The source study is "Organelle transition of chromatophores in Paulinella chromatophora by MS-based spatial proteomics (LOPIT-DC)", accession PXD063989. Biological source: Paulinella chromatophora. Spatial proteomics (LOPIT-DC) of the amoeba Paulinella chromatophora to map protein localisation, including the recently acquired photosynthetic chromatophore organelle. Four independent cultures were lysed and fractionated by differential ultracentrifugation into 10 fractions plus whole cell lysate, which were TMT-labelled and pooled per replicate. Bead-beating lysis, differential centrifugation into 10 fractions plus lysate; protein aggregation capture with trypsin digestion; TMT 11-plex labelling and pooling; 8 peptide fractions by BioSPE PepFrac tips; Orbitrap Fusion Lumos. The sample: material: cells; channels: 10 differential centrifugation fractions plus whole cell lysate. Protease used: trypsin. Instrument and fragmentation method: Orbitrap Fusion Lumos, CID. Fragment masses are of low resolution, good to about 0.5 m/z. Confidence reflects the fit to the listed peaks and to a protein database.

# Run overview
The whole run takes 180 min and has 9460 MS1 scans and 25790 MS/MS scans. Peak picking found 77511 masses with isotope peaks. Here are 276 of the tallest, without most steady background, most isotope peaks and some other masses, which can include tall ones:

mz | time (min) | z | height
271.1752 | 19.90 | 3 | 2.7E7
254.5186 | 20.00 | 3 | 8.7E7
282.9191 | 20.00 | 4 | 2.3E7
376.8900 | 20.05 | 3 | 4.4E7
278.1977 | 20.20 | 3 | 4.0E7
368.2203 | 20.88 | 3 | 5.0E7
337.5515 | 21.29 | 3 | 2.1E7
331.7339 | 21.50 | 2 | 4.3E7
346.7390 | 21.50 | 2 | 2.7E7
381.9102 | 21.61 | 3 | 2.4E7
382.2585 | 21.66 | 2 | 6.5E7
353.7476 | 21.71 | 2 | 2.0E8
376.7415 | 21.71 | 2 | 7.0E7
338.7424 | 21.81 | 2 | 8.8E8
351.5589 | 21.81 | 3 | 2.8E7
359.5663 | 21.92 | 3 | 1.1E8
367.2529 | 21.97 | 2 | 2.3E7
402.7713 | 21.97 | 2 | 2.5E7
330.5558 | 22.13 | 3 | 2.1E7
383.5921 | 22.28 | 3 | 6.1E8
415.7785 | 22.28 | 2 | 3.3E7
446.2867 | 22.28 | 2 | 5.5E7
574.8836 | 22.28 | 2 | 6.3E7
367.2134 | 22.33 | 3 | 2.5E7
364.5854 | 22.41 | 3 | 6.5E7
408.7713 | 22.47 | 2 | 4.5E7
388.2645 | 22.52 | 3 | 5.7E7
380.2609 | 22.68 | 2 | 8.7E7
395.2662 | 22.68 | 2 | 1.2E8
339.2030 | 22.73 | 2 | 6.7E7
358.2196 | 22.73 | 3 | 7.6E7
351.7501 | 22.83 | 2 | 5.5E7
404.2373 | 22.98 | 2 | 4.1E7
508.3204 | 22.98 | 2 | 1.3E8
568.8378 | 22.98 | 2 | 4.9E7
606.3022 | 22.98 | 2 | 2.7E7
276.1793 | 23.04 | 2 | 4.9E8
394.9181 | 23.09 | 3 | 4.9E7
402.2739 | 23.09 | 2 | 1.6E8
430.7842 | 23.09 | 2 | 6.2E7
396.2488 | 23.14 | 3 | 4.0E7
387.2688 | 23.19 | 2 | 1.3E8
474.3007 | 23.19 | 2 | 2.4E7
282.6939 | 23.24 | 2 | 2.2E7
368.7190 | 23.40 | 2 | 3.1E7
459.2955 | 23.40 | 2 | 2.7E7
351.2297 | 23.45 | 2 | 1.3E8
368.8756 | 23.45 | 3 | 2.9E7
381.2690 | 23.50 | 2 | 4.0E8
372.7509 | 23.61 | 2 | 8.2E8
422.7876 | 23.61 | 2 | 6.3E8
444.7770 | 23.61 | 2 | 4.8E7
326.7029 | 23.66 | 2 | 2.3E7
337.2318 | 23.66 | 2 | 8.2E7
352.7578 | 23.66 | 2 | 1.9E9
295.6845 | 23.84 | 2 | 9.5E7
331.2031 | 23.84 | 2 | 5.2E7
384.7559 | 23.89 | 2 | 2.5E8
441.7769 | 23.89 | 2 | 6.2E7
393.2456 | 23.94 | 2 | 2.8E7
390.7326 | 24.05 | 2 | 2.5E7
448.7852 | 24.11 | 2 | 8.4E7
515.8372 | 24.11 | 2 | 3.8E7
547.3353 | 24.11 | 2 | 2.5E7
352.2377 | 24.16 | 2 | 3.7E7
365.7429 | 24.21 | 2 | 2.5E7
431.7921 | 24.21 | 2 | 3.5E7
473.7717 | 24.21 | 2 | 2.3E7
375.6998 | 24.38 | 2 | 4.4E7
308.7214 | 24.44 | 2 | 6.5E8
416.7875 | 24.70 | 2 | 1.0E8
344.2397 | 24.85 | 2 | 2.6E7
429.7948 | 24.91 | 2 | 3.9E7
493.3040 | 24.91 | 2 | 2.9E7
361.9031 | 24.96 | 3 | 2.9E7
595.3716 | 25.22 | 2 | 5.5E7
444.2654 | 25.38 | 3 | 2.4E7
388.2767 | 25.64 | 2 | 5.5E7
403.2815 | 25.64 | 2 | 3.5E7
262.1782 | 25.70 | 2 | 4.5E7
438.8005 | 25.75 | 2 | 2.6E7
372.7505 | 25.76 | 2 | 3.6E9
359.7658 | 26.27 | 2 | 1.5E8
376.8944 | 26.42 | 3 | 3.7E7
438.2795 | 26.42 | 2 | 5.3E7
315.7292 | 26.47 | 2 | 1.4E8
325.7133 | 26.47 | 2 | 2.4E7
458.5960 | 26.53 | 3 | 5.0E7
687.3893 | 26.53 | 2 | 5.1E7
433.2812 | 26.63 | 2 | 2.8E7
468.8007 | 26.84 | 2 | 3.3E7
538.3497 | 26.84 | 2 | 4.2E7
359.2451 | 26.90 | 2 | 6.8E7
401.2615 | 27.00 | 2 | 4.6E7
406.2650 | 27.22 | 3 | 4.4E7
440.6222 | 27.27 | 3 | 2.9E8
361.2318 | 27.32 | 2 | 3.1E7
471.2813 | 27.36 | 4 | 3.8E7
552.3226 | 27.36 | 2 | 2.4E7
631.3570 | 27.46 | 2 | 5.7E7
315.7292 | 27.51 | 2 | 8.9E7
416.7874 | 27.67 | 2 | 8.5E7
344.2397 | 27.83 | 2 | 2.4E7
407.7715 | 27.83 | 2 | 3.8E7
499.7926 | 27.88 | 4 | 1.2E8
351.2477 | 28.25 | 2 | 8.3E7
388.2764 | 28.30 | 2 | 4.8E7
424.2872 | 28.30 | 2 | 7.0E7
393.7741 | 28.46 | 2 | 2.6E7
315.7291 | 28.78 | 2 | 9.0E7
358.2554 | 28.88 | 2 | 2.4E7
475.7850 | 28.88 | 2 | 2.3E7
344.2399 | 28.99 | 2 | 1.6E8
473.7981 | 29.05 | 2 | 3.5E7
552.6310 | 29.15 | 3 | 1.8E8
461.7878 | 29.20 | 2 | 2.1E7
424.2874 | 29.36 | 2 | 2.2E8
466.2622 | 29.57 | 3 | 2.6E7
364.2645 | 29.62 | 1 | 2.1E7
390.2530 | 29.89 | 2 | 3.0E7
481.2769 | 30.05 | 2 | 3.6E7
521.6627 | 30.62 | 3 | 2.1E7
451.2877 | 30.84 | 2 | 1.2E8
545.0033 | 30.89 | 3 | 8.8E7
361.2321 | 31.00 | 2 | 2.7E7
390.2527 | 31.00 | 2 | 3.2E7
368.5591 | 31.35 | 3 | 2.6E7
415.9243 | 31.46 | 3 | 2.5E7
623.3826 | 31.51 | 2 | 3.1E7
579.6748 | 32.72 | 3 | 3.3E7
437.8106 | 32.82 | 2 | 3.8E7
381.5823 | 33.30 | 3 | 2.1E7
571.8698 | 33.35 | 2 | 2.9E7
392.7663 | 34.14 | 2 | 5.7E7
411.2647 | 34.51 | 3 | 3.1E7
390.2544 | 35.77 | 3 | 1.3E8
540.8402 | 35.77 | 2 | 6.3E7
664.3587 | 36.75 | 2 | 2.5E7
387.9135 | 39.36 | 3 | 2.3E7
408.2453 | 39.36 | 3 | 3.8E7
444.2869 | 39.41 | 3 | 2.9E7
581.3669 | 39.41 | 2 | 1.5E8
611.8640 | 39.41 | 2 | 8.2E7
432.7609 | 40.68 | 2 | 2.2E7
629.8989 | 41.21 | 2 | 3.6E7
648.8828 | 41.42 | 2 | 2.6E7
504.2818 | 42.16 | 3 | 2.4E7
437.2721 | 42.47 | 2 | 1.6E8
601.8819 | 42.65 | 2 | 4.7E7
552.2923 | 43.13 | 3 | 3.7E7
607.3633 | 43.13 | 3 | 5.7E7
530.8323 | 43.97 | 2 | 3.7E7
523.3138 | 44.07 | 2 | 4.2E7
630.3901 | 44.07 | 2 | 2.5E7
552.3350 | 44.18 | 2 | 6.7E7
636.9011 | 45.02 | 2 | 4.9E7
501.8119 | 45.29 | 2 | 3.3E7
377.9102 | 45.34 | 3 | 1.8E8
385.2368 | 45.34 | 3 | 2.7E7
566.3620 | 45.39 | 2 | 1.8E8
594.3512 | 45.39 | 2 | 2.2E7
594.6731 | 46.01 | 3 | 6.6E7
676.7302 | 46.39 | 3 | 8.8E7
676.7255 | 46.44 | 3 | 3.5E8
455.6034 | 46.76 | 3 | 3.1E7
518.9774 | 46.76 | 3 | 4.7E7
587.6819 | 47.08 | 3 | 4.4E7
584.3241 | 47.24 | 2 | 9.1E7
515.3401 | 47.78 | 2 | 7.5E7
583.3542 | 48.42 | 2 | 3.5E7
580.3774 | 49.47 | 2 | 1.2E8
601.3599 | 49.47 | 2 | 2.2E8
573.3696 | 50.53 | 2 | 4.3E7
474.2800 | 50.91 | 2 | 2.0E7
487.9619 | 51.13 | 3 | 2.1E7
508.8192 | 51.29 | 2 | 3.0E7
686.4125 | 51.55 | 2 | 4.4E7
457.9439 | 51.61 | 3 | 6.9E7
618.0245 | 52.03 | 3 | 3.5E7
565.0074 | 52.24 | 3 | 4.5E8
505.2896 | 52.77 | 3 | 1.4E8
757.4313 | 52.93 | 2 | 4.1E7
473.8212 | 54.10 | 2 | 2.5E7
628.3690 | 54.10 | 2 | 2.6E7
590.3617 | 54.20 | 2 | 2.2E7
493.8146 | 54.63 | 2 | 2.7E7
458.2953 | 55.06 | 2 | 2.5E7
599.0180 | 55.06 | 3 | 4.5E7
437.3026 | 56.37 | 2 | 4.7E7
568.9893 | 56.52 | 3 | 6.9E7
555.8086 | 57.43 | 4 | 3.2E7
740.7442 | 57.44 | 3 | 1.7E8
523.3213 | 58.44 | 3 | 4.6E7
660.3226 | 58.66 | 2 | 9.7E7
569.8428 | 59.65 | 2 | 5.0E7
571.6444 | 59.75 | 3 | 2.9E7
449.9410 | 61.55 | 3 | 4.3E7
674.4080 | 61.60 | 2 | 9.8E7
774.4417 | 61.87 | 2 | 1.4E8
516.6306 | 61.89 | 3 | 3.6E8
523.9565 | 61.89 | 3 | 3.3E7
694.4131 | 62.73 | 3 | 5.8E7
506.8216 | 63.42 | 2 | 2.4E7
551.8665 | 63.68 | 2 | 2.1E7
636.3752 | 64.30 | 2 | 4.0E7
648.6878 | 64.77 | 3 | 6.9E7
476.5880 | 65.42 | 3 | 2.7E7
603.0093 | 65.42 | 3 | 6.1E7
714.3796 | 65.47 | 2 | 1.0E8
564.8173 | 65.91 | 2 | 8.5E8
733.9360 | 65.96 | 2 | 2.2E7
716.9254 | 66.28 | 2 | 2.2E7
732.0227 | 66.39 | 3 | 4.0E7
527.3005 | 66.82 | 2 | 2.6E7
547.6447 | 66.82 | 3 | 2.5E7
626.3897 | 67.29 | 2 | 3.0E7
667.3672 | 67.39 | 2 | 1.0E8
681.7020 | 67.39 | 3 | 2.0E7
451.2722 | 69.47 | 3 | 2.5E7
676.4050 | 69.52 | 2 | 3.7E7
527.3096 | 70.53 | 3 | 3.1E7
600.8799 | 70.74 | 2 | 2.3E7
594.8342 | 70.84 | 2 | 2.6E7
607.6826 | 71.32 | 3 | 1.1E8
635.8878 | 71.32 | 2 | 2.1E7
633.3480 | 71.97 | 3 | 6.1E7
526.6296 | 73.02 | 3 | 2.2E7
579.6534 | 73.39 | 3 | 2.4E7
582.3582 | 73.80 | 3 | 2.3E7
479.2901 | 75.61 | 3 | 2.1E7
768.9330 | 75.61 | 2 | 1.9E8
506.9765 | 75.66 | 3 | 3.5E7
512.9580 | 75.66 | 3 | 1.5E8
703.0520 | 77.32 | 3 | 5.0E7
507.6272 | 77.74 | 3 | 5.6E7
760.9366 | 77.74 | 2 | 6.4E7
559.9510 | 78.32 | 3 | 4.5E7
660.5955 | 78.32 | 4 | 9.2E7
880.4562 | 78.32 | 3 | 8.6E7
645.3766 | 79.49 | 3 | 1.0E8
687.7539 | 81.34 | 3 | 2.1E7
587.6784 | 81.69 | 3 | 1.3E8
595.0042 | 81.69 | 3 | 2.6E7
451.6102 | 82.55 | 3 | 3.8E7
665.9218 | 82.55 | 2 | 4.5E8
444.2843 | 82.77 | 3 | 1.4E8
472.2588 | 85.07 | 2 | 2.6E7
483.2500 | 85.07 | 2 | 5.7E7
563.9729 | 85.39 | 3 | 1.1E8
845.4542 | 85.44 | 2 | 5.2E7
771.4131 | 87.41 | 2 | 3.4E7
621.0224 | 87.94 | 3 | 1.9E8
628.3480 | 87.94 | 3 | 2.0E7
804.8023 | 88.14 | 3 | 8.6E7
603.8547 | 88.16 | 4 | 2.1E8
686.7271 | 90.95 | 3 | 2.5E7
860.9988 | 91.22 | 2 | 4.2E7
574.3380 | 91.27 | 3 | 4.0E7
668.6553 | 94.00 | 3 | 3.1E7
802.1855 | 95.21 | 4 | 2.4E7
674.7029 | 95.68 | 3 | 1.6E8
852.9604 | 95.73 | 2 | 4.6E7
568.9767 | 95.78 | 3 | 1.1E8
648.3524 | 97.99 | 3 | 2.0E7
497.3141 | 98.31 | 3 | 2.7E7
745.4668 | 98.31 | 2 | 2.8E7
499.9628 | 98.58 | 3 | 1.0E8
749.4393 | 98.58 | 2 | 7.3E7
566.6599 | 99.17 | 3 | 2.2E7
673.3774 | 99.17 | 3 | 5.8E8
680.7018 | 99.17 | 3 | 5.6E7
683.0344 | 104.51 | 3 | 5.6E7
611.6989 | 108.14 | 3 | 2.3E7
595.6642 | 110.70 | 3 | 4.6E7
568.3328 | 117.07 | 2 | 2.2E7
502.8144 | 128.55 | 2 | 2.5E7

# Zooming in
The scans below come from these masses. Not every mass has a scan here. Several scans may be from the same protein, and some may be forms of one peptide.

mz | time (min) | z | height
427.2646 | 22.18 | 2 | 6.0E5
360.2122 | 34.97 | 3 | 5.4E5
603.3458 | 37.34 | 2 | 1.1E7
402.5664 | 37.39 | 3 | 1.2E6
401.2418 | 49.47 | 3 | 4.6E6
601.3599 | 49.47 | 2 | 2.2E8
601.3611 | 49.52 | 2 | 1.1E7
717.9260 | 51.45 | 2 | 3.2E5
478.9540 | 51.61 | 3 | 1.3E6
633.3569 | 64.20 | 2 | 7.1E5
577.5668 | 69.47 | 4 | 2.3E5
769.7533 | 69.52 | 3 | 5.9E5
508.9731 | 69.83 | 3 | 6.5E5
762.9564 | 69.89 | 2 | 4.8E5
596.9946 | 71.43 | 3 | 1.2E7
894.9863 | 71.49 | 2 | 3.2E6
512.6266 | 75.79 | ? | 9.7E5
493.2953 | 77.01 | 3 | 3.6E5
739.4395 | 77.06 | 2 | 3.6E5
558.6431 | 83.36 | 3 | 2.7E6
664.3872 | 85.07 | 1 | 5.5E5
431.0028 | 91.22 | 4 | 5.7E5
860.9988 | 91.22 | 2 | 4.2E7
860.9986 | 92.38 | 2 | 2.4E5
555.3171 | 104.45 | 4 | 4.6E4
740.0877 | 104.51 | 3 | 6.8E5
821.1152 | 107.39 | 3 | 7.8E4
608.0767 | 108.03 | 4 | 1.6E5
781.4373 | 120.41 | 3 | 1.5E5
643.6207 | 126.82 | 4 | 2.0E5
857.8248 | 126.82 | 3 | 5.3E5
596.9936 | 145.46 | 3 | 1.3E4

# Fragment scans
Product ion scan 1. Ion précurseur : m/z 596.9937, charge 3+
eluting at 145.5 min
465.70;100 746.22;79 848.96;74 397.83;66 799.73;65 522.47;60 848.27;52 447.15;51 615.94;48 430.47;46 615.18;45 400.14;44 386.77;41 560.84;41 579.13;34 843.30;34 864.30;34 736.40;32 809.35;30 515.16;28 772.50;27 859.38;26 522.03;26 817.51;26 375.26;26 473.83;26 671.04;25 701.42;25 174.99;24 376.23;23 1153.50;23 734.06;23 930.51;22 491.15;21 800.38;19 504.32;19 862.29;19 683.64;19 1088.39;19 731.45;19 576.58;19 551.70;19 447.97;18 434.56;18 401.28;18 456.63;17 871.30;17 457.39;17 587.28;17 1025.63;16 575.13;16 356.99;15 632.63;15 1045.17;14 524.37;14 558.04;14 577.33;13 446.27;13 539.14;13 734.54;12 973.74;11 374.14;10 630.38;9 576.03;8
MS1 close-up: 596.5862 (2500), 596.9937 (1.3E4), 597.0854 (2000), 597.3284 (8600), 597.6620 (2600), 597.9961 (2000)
Ion assignments: y1 (174.99) | y3 (375.26) | y4 (446.27) | y7 (746.22) | y7²⁺ (374.14) | y8 (859.38) | y8²⁺ (430.47) | y11²⁺ (587.28) | b6 (817.51) | b7 (930.51) | b7²⁺ (465.70) | b8²⁺ (522.47) | b9²⁺ (579.13) | b10²⁺ (615.18) | b13²⁺ (772.50) | b6-NH3 (800.38) | b8-H2O (1025.63)
Best hit: (+229.16)-SIVSNSIINADAEAR (firm)
Source protein: Allophycocyanin alpha chain (apcA, B1X3X7, Paulinella chromatophora)

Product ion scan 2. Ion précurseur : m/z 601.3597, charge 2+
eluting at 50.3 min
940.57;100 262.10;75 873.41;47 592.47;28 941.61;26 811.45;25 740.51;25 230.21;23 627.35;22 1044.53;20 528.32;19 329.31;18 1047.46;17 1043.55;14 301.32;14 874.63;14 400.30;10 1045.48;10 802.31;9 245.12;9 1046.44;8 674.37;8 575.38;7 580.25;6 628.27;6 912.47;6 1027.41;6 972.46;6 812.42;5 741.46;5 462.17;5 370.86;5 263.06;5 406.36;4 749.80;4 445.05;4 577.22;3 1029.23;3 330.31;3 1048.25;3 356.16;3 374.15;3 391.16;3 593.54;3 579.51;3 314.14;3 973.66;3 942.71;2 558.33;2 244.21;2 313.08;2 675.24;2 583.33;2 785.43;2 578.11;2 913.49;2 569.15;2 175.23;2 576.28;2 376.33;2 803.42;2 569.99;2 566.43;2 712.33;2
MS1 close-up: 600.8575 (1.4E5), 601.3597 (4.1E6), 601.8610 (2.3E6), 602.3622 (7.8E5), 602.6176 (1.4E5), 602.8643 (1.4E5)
Ion assignments: y2 (262.10) | y3 (391.16) | y4 (462.17) | y5 (575.38) | y6 (674.37) | y7 (802.31) | y8 (873.41) | b1 (329.31) | b2 (400.30) | b3 (528.32) | b4 (627.35) | b5 (740.51) | b6 (811.45) | b7 (940.57) | y2-H2O (244.21) | y2-NH3 (245.12) | y3-NH3 (374.15) | y5-NH3 (558.33) | y7-NH3 (785.43) | a1 (301.32) | precursor-H2O²⁺ (592.47) | y5 M+1 (576.28) | b4 M+1 (628.27) | y6 M+1 (675.24) | b5 M+1 (741.46) | y7 M+1 (803.42) | b6 M+1 (812.42) | b7 M+1 (941.61)
Best hit: (+229.16)-VAQVLAESR (firm)
Source protein: Allophycocyanin alpha chain (apcA, B1X3X7, Paulinella chromatophora)

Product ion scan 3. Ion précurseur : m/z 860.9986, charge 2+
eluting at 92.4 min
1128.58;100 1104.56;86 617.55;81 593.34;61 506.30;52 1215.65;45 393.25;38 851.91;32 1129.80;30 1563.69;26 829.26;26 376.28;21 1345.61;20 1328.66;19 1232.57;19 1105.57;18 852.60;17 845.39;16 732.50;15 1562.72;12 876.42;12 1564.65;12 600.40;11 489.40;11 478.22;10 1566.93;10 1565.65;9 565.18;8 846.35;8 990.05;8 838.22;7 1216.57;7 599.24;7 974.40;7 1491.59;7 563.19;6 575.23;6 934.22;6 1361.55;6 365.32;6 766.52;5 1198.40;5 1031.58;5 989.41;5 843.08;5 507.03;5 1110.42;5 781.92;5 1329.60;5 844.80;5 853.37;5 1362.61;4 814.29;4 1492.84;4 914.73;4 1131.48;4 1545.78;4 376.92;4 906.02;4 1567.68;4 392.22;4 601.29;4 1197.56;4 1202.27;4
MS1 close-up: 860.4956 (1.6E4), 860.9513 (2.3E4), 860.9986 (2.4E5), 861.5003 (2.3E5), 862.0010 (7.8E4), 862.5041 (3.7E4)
Ion assignments: y1 (376.28) | y2 (489.40) | y3 (617.55) | y4 (732.50) | y5 (845.39) | y7 (1031.58) | y8 (1128.58) | y9 (1215.65) | b1 (393.25) | b2 (506.30) | b3 (593.34) | b6 (876.42) | b7 (989.41) | b8 (1104.56) | b9 (1232.57) | b10 (1345.61) | y3-NH3 (600.40) | y9-H2O (1197.56) | b3-H2O (575.23) | a1 (365.32) | a2 (478.22) | y8²⁺ or a3 (565.18) | y10 or b10-NH3 (1328.66) | precursor-H2O²⁺ (851.91) | y3-NH3 M+1 (601.29) | y5 M+1 (846.35) | b8 M+1 (1105.57) | y9 M+1 (1216.57)
Best hit: (+229.16)-YLSPGELDQIK(+229.16) (firm)
Source protein: Allophycocyanin alpha chain (apcA, B1X3X7, Paulinella chromatophora)

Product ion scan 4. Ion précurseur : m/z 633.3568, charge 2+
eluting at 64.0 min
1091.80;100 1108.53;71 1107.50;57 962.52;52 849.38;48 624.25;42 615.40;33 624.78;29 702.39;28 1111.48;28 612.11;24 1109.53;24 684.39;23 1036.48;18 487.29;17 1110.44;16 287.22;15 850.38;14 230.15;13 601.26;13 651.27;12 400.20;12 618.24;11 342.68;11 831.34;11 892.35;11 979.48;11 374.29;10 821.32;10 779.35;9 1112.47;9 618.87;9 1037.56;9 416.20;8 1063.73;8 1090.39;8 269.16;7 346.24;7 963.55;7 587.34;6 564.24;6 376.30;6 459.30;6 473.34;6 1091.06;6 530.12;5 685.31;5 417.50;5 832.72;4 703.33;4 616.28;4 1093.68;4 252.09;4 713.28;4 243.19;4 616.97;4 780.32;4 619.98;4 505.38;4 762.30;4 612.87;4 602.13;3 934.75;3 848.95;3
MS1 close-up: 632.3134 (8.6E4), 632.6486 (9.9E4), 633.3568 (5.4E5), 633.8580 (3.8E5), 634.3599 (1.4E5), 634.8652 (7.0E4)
Ion assignments: y4 (564.24) | y5 (651.27) | y6 (779.35) | y7 (892.35) | y8 (979.48) | b1 (287.22) | b2 (374.29) | b3 (487.29) | b4 (615.40) | b5 (702.39) | b6 (849.38) | b7 (962.52) | y3-NH3 (400.20) | y6-NH3 (762.30) | b5-H2O (684.39) | a2 (346.24) | a3 (459.30) | a4 (587.34) | precursor-H2O²⁺ (624.25) | b4 M+1 (616.28) | b5 M+1 (703.33) | y6 M+1 (780.32) | b6 M+1 (850.38) | b7 M+1 (963.55)
Best hit: (+229.16)-GSIQSFIER (firm)
Source protein: ATPase (clpB, B1X5Q5, Paulinella chromatophora)

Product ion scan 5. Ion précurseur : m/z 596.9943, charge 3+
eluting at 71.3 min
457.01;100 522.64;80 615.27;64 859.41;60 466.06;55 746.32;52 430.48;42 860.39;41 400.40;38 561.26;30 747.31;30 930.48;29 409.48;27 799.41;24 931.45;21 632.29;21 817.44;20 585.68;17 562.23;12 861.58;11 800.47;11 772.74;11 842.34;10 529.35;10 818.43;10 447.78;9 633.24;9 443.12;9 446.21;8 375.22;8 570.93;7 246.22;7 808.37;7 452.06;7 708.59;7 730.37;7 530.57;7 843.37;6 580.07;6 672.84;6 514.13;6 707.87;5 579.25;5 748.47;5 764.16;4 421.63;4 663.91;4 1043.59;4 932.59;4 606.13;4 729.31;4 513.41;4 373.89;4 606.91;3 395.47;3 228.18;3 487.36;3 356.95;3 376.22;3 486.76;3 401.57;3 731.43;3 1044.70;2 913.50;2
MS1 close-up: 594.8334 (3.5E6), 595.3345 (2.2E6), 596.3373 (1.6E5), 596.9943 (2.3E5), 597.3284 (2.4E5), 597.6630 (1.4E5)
Same precursor as scan 1, but 74 min earlier. Shared peaks include that scan's b8²⁺, b13²⁺, y3, y4, y7, y7²⁺, y8 and y8²⁺.
Ion assignments: y2 (246.22) | y3 (375.22) | y4 (446.21) | y5 (561.26) | y6 (632.29) | y7 (746.32) | y7²⁺ (373.89) | y8 (859.41) | y8²⁺ (430.48) | y9²⁺ (486.76) | b3 (529.35) | b5 (730.37) | b6 (817.44) | b7 (930.48) | b7²⁺ (466.06) | b8 (1043.59) | b8²⁺ (522.64) | b12²⁺ (707.87) | b13²⁺ (772.74) | y2-H2O (228.18) | y7-NH3 (729.31) | y8-NH3 (842.34) | b7-NH3 (913.50) | b7-H2O²⁺ (457.01) | b10²⁺ or y6-NH3 (615.27) | y3 M+1 (376.22) | y5 M+1 (562.23) | y6 M+1 (633.24) | b5 M+1 (731.43) | y7 M+1 (747.31) | b6 M+1 (818.43) | y8-NH3 M+1 (843.37) | y8 M+1 (860.39) | b7 M+1 (931.45) | b8 M+1 (1044.70)
Best hit: (+229.16)-SIVSNSIINADAEAR (firm)
Source protein: Allophycocyanin alpha chain (apcA, B1X3X7, Paulinella chromatophora)

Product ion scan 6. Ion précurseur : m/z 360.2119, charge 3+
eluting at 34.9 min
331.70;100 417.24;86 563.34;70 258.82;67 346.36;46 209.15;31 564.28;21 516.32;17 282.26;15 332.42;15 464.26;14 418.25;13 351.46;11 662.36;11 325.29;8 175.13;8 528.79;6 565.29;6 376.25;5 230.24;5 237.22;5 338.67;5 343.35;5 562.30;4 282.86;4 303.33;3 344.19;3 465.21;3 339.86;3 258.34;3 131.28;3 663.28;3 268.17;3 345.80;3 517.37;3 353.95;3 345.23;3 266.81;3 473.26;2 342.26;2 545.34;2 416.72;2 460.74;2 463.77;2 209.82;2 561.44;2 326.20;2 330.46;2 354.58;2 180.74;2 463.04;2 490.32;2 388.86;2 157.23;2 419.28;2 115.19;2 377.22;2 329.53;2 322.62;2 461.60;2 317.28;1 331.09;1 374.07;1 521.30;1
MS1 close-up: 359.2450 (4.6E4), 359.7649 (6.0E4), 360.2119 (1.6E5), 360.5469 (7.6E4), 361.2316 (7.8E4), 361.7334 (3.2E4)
Ion assignments: y1 (175.13) | y4 (417.24) | y4²⁺ (209.15) | y5 (516.32) | y5²⁺ (258.82) | b2 (464.26) | b3 (563.34) | b3²⁺ (282.26) | b4 (662.36) | b4²⁺ (331.70) | b3-H2O (545.34) | b5-H2O²⁺ (351.46) | y4 M+1 (418.25) | b2 M+1 (465.21) | y5 M+1 (517.37) | b3 M+1 (564.28) | b4 M+1 (663.28)
Best hit: (+229.16)-SFVVGGQR (firm)
Source protein: Allophycocyanin alpha chain (apcA, B1X3X7, Paulinella chromatophora)

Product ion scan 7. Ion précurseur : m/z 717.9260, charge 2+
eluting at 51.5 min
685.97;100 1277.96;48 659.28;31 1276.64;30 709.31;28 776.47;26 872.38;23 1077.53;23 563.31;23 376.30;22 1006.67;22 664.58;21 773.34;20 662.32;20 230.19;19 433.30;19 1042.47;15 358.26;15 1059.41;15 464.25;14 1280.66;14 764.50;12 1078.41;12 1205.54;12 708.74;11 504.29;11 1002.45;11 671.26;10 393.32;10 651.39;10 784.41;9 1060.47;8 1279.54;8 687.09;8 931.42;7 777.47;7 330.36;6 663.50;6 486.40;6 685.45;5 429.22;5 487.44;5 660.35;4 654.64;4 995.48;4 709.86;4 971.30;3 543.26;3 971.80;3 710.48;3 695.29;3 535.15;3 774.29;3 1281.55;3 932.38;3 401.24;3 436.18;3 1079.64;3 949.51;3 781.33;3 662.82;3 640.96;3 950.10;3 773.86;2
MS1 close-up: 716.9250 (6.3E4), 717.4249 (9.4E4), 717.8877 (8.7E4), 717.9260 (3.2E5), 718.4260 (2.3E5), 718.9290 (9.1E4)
Ion assignments: y1 (376.30) | y2 (504.29) | y3 (651.39) | y4 (764.50) | y6 (949.51) | y7 (1006.67) | y8 (1077.53) | b1 (358.26) | b2 (429.22) | b4 (543.26) | b5 (671.26) | b6 (784.41) | b8-NH3 (1042.47) | a1 (330.36) | a2 (401.24) | precursor-H2O²⁺ (708.74) | y8 M+1 (1078.41)
Best hit: (+229.16)-QAGGQLFQK(+229.16) (firm)
Source protein: Allophycocyanin alpha chain (apcA, B1X3X7, Paulinella chromatophora)

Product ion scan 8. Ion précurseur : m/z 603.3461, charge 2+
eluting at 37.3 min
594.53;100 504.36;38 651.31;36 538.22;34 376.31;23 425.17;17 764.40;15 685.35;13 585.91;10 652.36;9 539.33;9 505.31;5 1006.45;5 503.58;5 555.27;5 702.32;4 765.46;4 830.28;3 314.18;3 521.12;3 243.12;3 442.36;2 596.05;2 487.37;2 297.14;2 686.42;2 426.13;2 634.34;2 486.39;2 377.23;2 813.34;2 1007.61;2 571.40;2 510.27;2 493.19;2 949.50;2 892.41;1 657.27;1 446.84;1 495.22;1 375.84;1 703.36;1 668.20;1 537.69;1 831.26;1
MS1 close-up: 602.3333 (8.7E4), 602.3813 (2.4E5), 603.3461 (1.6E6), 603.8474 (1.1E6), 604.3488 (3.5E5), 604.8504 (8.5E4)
Against scan 7, this peptide measures about 229.16 Da lighter. Shared peaks include scan 7's y1, y2, y3, y4 and y7. Moved by the same mass: that scan's b4 to 314.18, b5 to 442.36, b6 to 555.27.
Ion assignments: y1 (376.31) | y2 (504.36) | y3 (651.31) | y4 (764.40) | y7 (1006.45) | b4 (314.18) | b5 (442.36) | b6 (555.27) | b7 (702.32) | b8 (830.28) | y2-H2O (486.39) | y2-NH3 (487.37) | y3-NH3 (634.34) | b4-NH3 (297.14) | b5-NH3 (425.17) | b6-NH3 (538.22) | b7-NH3 (685.35) | precursor-H2O²⁺ (594.53) | y1 M+1 (377.23) | b5-NH3 M+1 (426.13) | y2 M+1 (505.31) | b6-NH3 M+1 (539.33) | y3 M+1 (652.36) | b7-NH3 M+1 (686.42) | b7 M+1 (703.36) | y4 M+1 (765.46) | b8 M+1 (831.26) | y7 M+1 (1007.61)
Best hit: QAGGQLFQK(+229.16) (firm)
Source protein: Allophycocyanin alpha chain (apcA, B1X3X7, Paulinella chromatophora)

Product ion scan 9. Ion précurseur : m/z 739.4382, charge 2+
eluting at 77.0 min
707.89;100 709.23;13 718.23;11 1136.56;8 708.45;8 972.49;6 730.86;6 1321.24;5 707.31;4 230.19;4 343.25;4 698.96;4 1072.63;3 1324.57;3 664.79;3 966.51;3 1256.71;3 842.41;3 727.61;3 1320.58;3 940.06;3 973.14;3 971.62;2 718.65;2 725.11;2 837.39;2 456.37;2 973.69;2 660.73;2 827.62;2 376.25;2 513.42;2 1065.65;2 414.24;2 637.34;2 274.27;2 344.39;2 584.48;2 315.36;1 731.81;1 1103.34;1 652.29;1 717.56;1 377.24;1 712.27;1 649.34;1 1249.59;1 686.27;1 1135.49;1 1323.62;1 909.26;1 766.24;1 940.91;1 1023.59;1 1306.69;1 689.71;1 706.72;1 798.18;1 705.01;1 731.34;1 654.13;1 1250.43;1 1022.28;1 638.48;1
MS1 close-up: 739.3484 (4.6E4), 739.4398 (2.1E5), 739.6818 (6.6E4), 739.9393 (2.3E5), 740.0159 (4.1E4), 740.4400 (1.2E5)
Ion assignments: y1 (376.25) | b1 (343.25) | b2 (456.37)
Best hit: (+229.16)-ILQLEM(+15.99)EK(+229.16) (good)
Source protein: ATPase (clpB, B1X5Q5, Paulinella chromatophora)

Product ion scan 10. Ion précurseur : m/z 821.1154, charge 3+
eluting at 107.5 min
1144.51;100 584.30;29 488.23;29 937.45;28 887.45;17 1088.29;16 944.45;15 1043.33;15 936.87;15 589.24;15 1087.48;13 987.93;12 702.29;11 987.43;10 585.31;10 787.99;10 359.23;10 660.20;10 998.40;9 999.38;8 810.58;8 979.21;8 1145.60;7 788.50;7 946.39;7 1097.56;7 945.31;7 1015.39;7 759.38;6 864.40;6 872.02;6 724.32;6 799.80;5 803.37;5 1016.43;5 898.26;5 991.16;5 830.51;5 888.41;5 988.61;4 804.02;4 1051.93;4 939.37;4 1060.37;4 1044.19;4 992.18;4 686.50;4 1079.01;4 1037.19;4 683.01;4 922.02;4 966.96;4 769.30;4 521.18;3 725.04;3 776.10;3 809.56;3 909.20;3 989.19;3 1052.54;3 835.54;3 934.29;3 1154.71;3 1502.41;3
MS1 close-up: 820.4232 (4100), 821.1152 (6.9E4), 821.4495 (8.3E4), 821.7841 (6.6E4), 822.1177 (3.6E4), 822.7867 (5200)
Ion assignments: y3 (359.23) | y4 (488.23) | y5 (589.24) | y6 (702.29) | y7 (830.51) | y8 (887.45) | y9 (944.45) | y10 (1015.39) | y11 (1144.51) | y13²⁺ (683.01) | y18²⁺ (939.37) | b4 (584.30) | b7 (835.54) | b9 (1097.56) | b10 (1154.71) | b13²⁺ (759.38) | b14²⁺ (787.99) | b17²⁺ (937.45) | b18²⁺ (987.93) | b20²⁺ (1087.48) | y10-NH3 or b8 (998.40) | b4 M+1 (585.31) | y8 M+1 (888.41) | y9 M+1 (945.31) | y10 M+1 (1016.43) | y11 M+1 (1145.60)
Best hit: (+229.16)-LIGAPPGYVGYEAGGQLTEAIR (firm)
Source protein: ATPase (clpB, B1X5Q5, Paulinella chromatophora)

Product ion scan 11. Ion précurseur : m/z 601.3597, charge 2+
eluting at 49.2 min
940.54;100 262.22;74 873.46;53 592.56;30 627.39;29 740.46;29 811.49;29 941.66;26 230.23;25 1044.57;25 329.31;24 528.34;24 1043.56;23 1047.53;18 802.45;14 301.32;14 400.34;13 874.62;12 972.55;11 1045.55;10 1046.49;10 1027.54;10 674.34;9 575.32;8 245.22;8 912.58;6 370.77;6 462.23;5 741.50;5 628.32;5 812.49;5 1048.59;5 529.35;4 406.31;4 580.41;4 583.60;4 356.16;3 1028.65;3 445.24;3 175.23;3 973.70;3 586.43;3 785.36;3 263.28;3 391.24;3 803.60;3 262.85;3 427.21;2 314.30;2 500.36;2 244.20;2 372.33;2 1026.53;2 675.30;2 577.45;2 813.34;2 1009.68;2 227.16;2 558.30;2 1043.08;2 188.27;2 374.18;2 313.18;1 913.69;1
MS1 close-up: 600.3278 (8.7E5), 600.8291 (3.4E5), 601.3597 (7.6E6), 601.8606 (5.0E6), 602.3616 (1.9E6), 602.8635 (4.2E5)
Same precursor as scan 2. The peaks in common include that scan's b7, y2, y3, y4, y5, y6, y7 and y8.
Ion assignments: y1 (175.23) | y2 (262.22) | y3 (391.24) | y4 (462.23) | y5 (575.32) | y6 (674.34) | y7 (802.45) | y8 (873.46) | b1 (329.31) | b2 (400.34) | b3 (528.34) | b4 (627.39) | b5 (740.46) | b6 (811.49) | b7 (940.54) | b8 (1027.54) | y4-NH3 (445.24) | y7-NH3 (785.36) | a1 (301.32) | a3 (500.36) | a7 (912.58) | precursor-H2O²⁺ (592.56) | b3 M+1 (529.35) | b4 M+1 (628.32) | y6 M+1 (675.30) | b5 M+1 (741.50) | y7 M+1 (803.60) | b6 M+1 (812.49) | y8 M+1 (874.62) | b7 M+1 (941.66) | b8 M+1 (1028.65)
Best hit: (+229.16)-VAQVLAESR (firm)
Source protein: Allophycocyanin alpha chain (apcA, B1X3X7, Paulinella chromatophora)

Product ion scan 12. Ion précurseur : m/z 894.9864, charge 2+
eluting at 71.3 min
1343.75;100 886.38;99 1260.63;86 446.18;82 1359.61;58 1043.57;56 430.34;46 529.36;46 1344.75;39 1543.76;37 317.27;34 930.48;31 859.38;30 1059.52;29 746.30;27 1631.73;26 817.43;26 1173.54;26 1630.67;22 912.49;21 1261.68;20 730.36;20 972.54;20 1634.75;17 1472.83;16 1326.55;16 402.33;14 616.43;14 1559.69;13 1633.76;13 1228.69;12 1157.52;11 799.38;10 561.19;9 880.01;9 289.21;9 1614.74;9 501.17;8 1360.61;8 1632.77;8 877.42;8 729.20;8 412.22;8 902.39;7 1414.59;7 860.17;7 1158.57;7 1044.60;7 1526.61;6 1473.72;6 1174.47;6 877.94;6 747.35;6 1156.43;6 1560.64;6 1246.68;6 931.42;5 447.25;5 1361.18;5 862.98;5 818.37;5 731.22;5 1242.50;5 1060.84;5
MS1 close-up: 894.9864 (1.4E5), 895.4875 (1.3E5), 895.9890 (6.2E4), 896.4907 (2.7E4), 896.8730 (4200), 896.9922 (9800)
The same neutral mass as scan 1, at another charge, but 74 min earlier. The peaks in common include scan 1's b6, b7, y4, y7 and y8.
Ion assignments: y4 (446.18) | y5 (561.19) | y7 (746.30) | y8 (859.38) | y9 (972.54) | y10 (1059.52) | y11 (1173.54) | y12 (1260.63) | y13 (1359.61) | y14 (1472.83) | b1 (317.27) | b3 (529.36) | b4 (616.43) | b5 (730.36) | b6 (817.43) | b7 (930.48) | b8 (1043.57) | b9 (1157.52) | b10 (1228.69) | b11 (1343.75) | b12 (1414.59) | b13 (1543.76) | b14 (1614.74) | y7-NH3 (729.20) | y11-NH3 (1156.43) | y12-H2O (1242.50) | b2-H2O (412.22) | b6-H2O (799.38) | b7-H2O (912.49) | b13-NH3 (1526.61) | a1 (289.21) | a2 (402.33) | b2 or y8²⁺ (430.34) | precursor-H2O²⁺ (886.38) | y4 M+1 (447.25) | b5 M+1 (731.22) | y7 M+1 (747.35) | b6 M+1 (818.37) | b7 M+1 (931.42) | b8 M+1 (1044.60) | b9 M+1 (1158.57) | y11 M+1 (1174.47) | y12 M+1 (1261.68) | b11 M+1 (1344.75) | y13 M+1 (1360.61) | y14 M+1 (1473.72)
Best hit: (+229.16)-SIVSNSIINADAEAR (firm)
Source protein: Allophycocyanin alpha chain (apcA, B1X3X7, Paulinella chromatophora)

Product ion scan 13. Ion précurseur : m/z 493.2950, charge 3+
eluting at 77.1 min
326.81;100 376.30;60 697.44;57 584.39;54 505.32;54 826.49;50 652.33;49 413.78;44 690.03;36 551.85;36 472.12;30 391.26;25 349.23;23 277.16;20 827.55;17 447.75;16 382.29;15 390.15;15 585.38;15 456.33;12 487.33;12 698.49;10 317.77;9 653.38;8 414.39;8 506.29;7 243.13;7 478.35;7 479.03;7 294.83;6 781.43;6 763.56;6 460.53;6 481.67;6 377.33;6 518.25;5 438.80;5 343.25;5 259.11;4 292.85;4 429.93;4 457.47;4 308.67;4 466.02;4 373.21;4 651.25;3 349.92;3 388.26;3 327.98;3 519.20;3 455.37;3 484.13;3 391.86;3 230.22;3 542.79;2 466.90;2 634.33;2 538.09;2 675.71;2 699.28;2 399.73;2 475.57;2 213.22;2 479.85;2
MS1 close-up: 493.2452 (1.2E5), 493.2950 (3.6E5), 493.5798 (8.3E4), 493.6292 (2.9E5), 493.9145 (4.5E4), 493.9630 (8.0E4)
Same neutral mass as scan 9, in a different charge state and at about the same time. The peaks in common include scan 9's b1, b2 and y1.
Ion assignments: y1 (376.30) | y2 (505.32) | y3 (652.33) | y3²⁺ (326.81) | y4 (781.43) | y4²⁺ (391.26) | y5²⁺ (447.75) | b1 (343.25) | b2 (456.33) | b3 (584.39) | b4 (697.44) | b4²⁺ (349.23) | b5 (826.49) | b5²⁺ (413.78) | b7²⁺ (551.85) | y3-H2O (634.33) | y4-H2O²⁺ (382.29) | y1 M+1 (377.33) | b2 M+1 (457.47) | y2 M+1 (506.29) | b3 M+1 (585.38) | y3 M+1 (653.38) | b4 M+1 (698.49) | b5 M+1 (827.55)
Best hit: (+229.16)-ILQLEM(+15.99)EK(+229.16) (firm)
Source protein: ATPase (clpB, B1X5Q5, Paulinella chromatophora)

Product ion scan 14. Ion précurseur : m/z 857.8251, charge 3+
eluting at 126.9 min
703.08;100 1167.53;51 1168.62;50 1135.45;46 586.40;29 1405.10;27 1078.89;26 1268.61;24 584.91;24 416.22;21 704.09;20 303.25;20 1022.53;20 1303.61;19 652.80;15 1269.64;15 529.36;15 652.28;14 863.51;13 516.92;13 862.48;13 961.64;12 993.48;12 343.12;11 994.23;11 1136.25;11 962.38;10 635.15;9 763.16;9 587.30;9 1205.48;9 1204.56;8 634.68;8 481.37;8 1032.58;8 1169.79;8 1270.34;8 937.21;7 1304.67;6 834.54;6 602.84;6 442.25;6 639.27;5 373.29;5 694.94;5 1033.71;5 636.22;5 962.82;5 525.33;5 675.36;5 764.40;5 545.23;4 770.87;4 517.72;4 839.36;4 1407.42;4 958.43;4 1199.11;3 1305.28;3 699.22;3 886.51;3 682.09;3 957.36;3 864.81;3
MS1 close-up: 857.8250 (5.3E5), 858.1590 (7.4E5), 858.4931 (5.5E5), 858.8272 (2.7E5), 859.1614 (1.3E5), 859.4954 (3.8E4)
Ion assignments: y3 (303.25) | y4 (416.22) | y5 (529.36) | y6 (586.40) | y7 (699.22) | y9 (957.36) | y11 (1167.53) | y12 (1268.61) | y12²⁺ (635.15) | b1 (343.12) | b2 (442.25) | b6 (862.48) | b7 (961.64) | b7²⁺ (481.37) | b8 (1032.58) | b8²⁺ (516.92) | b10 (1204.56) | b11 (1303.61) | b11²⁺ (652.80) | b12²⁺ (703.08) | b16²⁺ (937.21) | b17²⁺ (993.48) | b18²⁺ (1022.53) | b19²⁺ (1078.89) | b20²⁺ (1135.45) | b22²⁺ (1199.11) | y13-H2O²⁺ (675.36) | b3-H2O (525.33) | b15-H2O²⁺ (863.51) | a6 (834.54) | y6 M+1 (587.30) | b8 M+1 (1033.71) | y12 M+1 (1269.64) | b11 M+1 (1304.67)
Best hit: (+229.16)-LVTYGVVAGDVTPIEEIGIIGAR (firm)
Source protein: Allophycocyanin alpha chain (apcA, B1X3X7, Paulinella chromatophora)

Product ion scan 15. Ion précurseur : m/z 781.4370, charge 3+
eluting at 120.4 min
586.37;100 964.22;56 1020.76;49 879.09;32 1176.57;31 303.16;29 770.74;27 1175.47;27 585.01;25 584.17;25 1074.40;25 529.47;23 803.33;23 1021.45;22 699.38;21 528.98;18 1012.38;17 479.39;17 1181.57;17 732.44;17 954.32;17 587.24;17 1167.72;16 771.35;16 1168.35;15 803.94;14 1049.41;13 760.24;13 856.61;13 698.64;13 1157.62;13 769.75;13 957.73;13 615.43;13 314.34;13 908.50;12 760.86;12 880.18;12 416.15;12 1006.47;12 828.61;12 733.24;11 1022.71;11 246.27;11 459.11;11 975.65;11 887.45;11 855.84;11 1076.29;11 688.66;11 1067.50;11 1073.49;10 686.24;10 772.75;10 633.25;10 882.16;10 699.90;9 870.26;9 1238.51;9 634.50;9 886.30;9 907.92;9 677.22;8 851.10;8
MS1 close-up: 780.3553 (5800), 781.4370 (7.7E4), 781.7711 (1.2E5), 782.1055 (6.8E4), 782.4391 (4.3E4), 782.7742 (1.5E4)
Compared with scan 14, this peptide measures about 229.16 Da lighter. The peaks in common include that scan's y3, y4, y6, y7 and y11. Shifted by that mass: that scan's b6 to 633.25, b7 to 732.44, b8 to 803.33, b10 to 975.65, b11 to 1074.40.
Ion assignments: y2 (246.27) | y3 (303.16) | y4 (416.15) | y6 (586.37) | y7 (699.38) | y8 (828.61) | y11 (1167.72) | y11²⁺ (584.17) | y15²⁺ (770.74) | b6 (633.25) | b7 (732.44) | b8 (803.33) | b10 (975.65) | b11 (1074.40) | b12 (1175.47) | b17²⁺ (879.09) | b19²⁺ (964.22) | b20²⁺ (1020.76) | b21²⁺ (1049.41) | y6 M+1 (587.24)
Best hit: LVTYGVVAGDVTPIEEIGIIGAR (firm)
Source protein: Allophycocyanin alpha chain (apcA, B1X3X7, Paulinella chromatophora)

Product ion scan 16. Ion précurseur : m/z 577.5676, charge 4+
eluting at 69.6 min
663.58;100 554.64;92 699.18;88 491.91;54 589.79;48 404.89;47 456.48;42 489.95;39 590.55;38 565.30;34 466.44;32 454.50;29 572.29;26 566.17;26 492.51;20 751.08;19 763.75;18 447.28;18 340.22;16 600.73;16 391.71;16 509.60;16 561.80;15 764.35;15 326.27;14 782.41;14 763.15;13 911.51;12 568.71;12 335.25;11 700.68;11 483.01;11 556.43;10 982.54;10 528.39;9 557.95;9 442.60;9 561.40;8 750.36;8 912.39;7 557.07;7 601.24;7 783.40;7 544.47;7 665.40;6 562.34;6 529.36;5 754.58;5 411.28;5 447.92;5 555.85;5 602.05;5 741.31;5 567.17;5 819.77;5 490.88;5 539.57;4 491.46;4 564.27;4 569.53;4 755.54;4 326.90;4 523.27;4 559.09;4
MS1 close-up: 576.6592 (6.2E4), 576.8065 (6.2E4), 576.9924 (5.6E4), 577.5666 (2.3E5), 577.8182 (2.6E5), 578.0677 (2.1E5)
Ion assignments: y2 (523.27) | y4²⁺ (404.89) | y5²⁺ (454.50) | y6²⁺ (489.95) | y7²⁺ (554.64) | y8²⁺ (589.79) | y9²⁺ (663.58) | y10²⁺ (699.18) | y10³⁺ (466.44) | y11²⁺ (763.75) | y11³⁺ (509.60) | b4 (572.29) | b6 (782.41) | b7 (911.51) | b7²⁺ (456.48) | b8 (982.54) | b8²⁺ (491.91) | b9²⁺ (565.30) | b10²⁺ (600.73) | b11²⁺ (665.40) | b13²⁺ (750.36) | b8-H2O²⁺ (483.01) | b9-H2O²⁺ (556.43) | b6 M+1 (783.40) | b7 M+1 (912.39)
Best hit: (+229.16)-ALGTPLEAM(+15.99)AEAVREM(+15.99)K(+229.16) (firm)
Source protein: Allophycocyanin alpha chain (apcA, B1X3X7, Paulinella chromatophora)

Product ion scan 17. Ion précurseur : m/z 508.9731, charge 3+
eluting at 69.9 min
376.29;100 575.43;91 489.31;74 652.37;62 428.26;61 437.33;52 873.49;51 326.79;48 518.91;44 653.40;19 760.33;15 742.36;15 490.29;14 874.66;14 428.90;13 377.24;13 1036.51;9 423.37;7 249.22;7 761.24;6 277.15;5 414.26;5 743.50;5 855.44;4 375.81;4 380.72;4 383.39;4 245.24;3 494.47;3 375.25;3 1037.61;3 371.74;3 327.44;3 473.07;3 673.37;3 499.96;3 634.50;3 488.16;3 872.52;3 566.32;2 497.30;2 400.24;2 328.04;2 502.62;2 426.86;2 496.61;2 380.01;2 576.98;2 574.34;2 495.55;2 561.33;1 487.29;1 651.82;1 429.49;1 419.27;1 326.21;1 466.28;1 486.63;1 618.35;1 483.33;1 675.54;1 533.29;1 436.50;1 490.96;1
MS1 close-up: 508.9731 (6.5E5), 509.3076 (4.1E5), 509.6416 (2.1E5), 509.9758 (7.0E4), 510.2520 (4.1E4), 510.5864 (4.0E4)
Ion assignments: y1 (376.29) | y2 (489.31) | y2²⁺ (245.24) | y3 (652.37) | y3²⁺ (326.79) | y4²⁺ (383.39) | b2 (400.24) | b5 (673.37) | b6 (760.33) | b6²⁺ (380.72) | b7 (873.49) | b7²⁺ (437.33) | b8 (1036.51) | b8²⁺ (518.91) | b9²⁺ (575.43) | b6-H2O (742.36) | b6-H2O²⁺ (371.74) | b7-H2O (855.44) | b7-H2O²⁺ (428.26) | b9-H2O²⁺ (566.32) | y1 M+1 (377.24) | y2 M+1 (490.29) | y3 M+1 (653.40) | b6-H2O M+1 (743.50) | b6 M+1 (761.24) | b7 M+1 (874.66) | b8 M+1 (1037.61)
Best hit: (+229.16)-VATGDSIYIK(+229.16) (firm)
Source protein: ATPase (clpB, B1X5Q5, Paulinella chromatophora)

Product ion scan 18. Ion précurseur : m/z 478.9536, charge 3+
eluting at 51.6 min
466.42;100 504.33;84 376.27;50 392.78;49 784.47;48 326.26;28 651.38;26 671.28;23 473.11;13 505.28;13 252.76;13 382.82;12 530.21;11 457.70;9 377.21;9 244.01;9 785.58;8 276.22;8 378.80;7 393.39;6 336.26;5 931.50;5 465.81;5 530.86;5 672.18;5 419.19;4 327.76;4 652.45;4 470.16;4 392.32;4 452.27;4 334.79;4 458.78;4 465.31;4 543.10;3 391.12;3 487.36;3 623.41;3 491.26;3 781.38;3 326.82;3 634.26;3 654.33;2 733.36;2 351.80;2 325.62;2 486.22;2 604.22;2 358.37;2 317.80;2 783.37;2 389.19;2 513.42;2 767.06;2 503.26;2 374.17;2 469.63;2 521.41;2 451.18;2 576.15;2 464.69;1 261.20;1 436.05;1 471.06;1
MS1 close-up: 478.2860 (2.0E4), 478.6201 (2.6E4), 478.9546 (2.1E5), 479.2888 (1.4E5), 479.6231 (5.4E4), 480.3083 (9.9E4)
Same neutral mass as scan 7, at another charge and at about the same time. The peaks in common include scan 7's b5, b6, y1, y2 and y3.
Ion assignments: y1 (376.27) | y2 (504.33) | y2²⁺ (252.76) | y3 (651.38) | y3²⁺ (326.26) | y4²⁺ (382.82) | b5 (671.28) | b5²⁺ (336.26) | b6 (784.47) | b6²⁺ (392.78) | b7 (931.50) | b7²⁺ (466.42) | b8²⁺ (530.21) | b5-NH3 (654.33) | b7-H2O²⁺ or b7-NH3²⁺ (457.70) | precursor-H2O³⁺ (473.11) | y1 M+1 (377.21) | y2 M+1 (505.28) | y3 M+1 (652.45) | b5 M+1 (672.18) | b6 M+1 (785.58)
Best hit: (+229.16)-QAGGQLFQK(+229.16) (firm)
Source protein: Allophycocyanin alpha chain (apcA, B1X3X7, Paulinella chromatophora)

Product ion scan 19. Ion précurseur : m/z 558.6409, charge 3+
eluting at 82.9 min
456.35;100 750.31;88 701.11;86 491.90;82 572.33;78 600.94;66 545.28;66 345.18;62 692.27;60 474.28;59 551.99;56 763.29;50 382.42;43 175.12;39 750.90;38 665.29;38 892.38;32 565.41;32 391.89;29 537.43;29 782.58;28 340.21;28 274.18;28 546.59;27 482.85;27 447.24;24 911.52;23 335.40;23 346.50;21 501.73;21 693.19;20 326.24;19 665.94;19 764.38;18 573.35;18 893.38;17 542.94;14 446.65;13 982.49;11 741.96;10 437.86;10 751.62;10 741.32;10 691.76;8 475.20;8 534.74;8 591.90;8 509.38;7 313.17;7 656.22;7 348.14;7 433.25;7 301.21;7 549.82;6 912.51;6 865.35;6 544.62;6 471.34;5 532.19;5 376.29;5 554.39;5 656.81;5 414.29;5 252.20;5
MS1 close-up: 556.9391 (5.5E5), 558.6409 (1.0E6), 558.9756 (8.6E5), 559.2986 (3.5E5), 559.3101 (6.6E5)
Against scan 16, the neutral mass is about 633.34 Da lighter. The peaks in common include scan 16's b7, b7²⁺, b8, b8²⁺, b9²⁺, b10²⁺, b11²⁺ and b13²⁺. Moved by the same mass, divided by the ion's charge: scan 16's y10²⁺ to 382.42 (y7²⁺ here), y11²⁺ to 446.65 (y8²⁺ here).
Ion assignments: y1 (175.12) | y2 (274.18) | y3 (345.18) | y4 (474.28) | y5 (545.28) | y6 (692.27) | y7 (763.29) | y7²⁺ (382.42) | y8 (892.38) | y8²⁺ (446.65) | y10²⁺ (551.99) | b1 (301.21) | b2 (414.29) | b3 (471.34) | b4 (572.33) | b5²⁺ (335.40) | b6 (782.58) | b6²⁺ (391.89) | b7 (911.52) | b7²⁺ (456.35) | b8 (982.49) | b8²⁺ (491.90) | b9²⁺ (565.41) | b10²⁺ (600.94) | b11²⁺ (665.29) | b12²⁺ (701.11) | b13²⁺ (750.31) | y8-H2O²⁺ (437.86) | y10-H2O²⁺ (542.94) | b4-H2O (554.39) | b8-H2O²⁺ (482.85) | b10-H2O²⁺ (591.90) | b11-H2O²⁺ (656.22) | y4 M+1 (475.20) | b4 M+1 (573.35) | y6 M+1 (693.19) | y7 M+1 (764.38) | y8 M+1 (893.38) | b7 M+1 (912.51)
Best hit: (+229.16)-ALGTPLEAM(+15.99)AEAVR (firm)
Source protein: Allophycocyanin alpha chain (apcA, B1X3X7, Paulinella chromatophora)

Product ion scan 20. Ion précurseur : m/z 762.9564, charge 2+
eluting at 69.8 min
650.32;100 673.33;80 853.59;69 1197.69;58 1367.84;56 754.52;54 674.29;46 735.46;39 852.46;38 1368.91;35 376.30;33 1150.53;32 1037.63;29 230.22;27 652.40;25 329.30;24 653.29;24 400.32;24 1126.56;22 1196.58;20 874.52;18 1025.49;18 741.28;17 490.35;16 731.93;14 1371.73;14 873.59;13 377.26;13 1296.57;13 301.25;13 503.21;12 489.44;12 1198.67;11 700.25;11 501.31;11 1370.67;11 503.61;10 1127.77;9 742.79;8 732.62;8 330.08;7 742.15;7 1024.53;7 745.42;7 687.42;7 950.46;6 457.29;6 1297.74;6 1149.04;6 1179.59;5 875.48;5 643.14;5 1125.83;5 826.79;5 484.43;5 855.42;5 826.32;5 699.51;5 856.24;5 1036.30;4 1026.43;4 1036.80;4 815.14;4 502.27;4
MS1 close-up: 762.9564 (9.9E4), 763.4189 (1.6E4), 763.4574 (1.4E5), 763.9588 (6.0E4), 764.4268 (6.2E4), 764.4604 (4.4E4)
The same neutral mass as scan 17, at another charge and at about the same time. The peaks in common include scan 17's b2, b5, b7, y1, y2 and y3.
Ion assignments: y1 (376.30) | y2 (489.44) | y3 (652.40) | y5 (852.46) | y7 (1024.53) | y9 (1196.58) | b1 (329.30) | b2 (400.32) | b3 (501.31) | b5 (673.33) | b7 (873.59) | y6-NH3 (950.46) | y9-NH3 (1179.59) | b7-H2O (855.42) | a1 (301.25) | b3 M+1 (502.27) | b5 M+1 (674.29)
Best hit: (+229.16)-VATGDSIYIK(+229.16) (firm)
Source protein: ATPase (clpB, B1X5Q5, Paulinella chromatophora)

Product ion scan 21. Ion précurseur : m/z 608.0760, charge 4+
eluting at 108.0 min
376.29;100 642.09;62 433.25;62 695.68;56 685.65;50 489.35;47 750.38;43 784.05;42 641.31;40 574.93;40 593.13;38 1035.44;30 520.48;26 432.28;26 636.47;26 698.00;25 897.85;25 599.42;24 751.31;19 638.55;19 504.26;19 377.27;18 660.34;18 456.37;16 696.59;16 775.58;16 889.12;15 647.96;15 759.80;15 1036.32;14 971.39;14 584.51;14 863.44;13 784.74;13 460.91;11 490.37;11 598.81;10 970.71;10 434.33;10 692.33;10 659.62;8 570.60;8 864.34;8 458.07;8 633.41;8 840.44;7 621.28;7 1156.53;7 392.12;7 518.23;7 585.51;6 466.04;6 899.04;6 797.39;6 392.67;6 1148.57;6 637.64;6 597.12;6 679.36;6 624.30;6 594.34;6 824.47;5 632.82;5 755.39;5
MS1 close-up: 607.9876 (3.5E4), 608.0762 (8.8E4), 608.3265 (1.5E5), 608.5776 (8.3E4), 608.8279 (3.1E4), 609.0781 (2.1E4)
Ion assignments: y1 (376.29) | y2 (489.35) | y3 (636.47) | y5²⁺ (456.37) | y6²⁺ (520.48) | y7²⁺ (584.51) | y8²⁺ (641.31) | y9²⁺ (698.00) | y10²⁺ (755.39) | y11²⁺ (784.05) | y12²⁺ (840.44) | b3 (621.28) | b4 (750.38) | b5 (863.44) | b6²⁺ (460.91) | b7 (1035.44) | b8 (1148.57) | b8²⁺ (574.93) | b10²⁺ (695.68) | b11²⁺ (759.80) | y1 M+1 (377.27) | y2 M+1 (490.37) | y3 M+1 (637.64) | b4 M+1 (751.31) | b5 M+1 (864.34) | b7 M+1 (1036.32)
Best hit: (+229.16)-LDYELGDLNQQQM(+15.99)FLK(+229.16) (firm)
Source protein: ATPase (clpB, B1X5Q5, Paulinella chromatophora)

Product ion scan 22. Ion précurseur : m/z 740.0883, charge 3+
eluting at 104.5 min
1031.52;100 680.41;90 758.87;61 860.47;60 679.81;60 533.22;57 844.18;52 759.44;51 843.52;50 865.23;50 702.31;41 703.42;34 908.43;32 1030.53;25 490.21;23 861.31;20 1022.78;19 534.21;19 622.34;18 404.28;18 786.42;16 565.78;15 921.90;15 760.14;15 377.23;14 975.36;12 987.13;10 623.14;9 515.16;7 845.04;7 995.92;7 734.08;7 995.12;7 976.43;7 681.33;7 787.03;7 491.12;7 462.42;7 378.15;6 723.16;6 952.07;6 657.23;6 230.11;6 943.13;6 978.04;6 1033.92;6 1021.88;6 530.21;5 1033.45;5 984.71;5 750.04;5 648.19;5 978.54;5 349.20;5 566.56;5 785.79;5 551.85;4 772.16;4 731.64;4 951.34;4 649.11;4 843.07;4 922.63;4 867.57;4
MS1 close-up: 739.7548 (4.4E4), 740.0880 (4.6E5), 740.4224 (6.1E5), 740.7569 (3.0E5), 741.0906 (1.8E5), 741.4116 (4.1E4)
Ion assignments: y4 (404.28) | y5 (533.22) | y6 (648.19) | y8 (860.47) | y9 (975.36) | y12²⁺ (758.87) | y14²⁺ (865.23) | y15²⁺ (921.90) | b1 (377.23) | b2 (490.21) | b4 (702.31) | b6²⁺ (565.78) | b7²⁺ (622.34) | b8²⁺ (679.81) | b10²⁺ (786.42) | b11²⁺ (843.52) | b12²⁺ (908.43) | b14²⁺ (987.13) | b15²⁺ (1022.78) | y5-H2O (515.16) | a1 (349.20) | b2 M+1 (491.12) | y5 M+1 (534.21) | y8 M+1 (861.31) | y9 M+1 (976.43)
Best hit: (+229.16)-FLPDK(+229.16)AIDLVDESAAR (firm)
Source protein: ATPase (clpB, B1X5Q5, Paulinella chromatophora)

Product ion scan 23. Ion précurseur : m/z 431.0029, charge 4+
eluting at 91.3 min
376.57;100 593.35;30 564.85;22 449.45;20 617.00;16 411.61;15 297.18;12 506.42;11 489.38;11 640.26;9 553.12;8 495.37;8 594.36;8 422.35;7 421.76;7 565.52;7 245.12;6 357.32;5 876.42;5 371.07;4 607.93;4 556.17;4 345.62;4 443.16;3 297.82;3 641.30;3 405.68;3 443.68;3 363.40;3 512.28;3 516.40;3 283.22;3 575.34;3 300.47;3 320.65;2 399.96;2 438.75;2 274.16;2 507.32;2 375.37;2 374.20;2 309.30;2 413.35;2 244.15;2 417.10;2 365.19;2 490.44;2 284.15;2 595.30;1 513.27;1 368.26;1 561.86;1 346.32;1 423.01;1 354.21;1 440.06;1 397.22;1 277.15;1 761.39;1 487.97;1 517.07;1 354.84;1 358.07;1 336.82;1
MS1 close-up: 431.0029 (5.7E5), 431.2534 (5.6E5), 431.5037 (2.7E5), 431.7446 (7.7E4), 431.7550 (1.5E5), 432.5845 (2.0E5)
The same neutral mass as scan 3, in a different charge state. Recurring here: that scan's b2, b3, b6, y1 and y2.
Ion assignments: y1 (376.57) | y2 (489.38) | y7²⁺ (516.40) | y8²⁺ (564.85) | b2 (506.42) | b3 (593.35) | b3²⁺ (297.18) | b6 (876.42) | b6²⁺ (438.75) | b7²⁺ (495.37) | b8²⁺ (553.12) | b9²⁺ (617.00) | b3-H2O (575.34) | y2 M+1 (490.44) | b2 M+1 (507.32) | b3 M+1 (594.36)
Best hit: (+229.16)-YLSPGELDQIK(+229.16) (firm)
Source protein: Allophycocyanin alpha chain (apcA, B1X3X7, Paulinella chromatophora)

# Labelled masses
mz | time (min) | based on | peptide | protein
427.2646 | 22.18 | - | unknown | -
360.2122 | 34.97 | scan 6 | (+229.16)-SFVVGGQR | apcA
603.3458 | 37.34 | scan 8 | QAGGQLFQK(+229.16) | apcA
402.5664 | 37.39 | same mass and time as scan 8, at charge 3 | QAGGQLFQK(+229.16) | apcA
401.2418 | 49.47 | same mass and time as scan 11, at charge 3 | (+229.16)-VAQVLAESR | apcA
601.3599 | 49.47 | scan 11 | (+229.16)-VAQVLAESR | apcA
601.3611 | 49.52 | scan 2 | (+229.16)-VAQVLAESR | apcA
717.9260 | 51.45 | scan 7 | (+229.16)-QAGGQLFQK(+229.16) | apcA
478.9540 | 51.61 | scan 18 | (+229.16)-QAGGQLFQK(+229.16) | apcA
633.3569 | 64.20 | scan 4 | (+229.16)-GSIQSFIER | clpB
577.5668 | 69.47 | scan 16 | (+229.16)-ALGTPLEAM(+15.99)AEAVREM(+15.99)K(+229.16) | apcA
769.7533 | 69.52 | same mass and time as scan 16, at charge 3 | (+229.16)-ALGTPLEAM(+15.99)AEAVREM(+15.99)K(+229.16) | apcA
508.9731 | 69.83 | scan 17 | (+229.16)-VATGDSIYIK(+229.16) | clpB
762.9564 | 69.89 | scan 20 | (+229.16)-VATGDSIYIK(+229.16) | clpB
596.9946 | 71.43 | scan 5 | (+229.16)-SIVSNSIINADAEAR | apcA
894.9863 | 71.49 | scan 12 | (+229.16)-SIVSNSIINADAEAR | apcA
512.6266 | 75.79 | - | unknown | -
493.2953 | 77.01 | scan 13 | (+229.16)-ILQLEM(+15.99)EK(+229.16) | clpB
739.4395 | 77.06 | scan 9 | (+229.16)-ILQLEM(+15.99)EK(+229.16) | clpB
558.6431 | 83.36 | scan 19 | (+229.16)-ALGTPLEAM(+15.99)AEAVR | apcA
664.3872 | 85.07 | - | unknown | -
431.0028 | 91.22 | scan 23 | (+229.16)-YLSPGELDQIK(+229.16) | apcA
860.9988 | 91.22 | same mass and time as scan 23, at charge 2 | (+229.16)-YLSPGELDQIK(+229.16) | apcA
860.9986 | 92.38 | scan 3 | (+229.16)-YLSPGELDQIK(+229.16) | apcA
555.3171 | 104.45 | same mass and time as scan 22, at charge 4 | (+229.16)-FLPDK(+229.16)AIDLVDESAAR | clpB
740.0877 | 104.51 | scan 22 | (+229.16)-FLPDK(+229.16)AIDLVDESAAR | clpB
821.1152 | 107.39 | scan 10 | (+229.16)-LIGAPPGYVGYEAGGQLTEAIR | clpB
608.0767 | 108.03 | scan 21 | (+229.16)-LDYELGDLNQQQM(+15.99)FLK(+229.16) | clpB
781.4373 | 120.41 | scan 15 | LVTYGVVAGDVTPIEEIGIIGAR | apcA
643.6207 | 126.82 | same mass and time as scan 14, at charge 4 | (+229.16)-LVTYGVVAGDVTPIEEIGIIGAR | apcA
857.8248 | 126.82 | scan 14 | (+229.16)-LVTYGVVAGDVTPIEEIGIIGAR | apcA
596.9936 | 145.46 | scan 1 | (+229.16)-SIVSNSIINADAEAR | apcA

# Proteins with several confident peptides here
- Scans 1, 2, 3, 5, 6, 7, 8, 11, 12, 14, 15, 16, 18, 19 and 23: 8 peptides of Allophycocyanin alpha chain (apcA, B1X3X7, Paulinella chromatophora). These scans cover residues 2-35, 39-47, 53-61, 91-113 and 118-134 of its 161 residues.
- Scans 4, 9, 10, 13, 17, 20, 21 and 22: 6 peptides of ATPase (clpB, B1X5Q5, Paulinella chromatophora). These scans cover residues 63-71, 386-401, 420-427, 445-460, 652-673 and 845-854 of its 857 residues.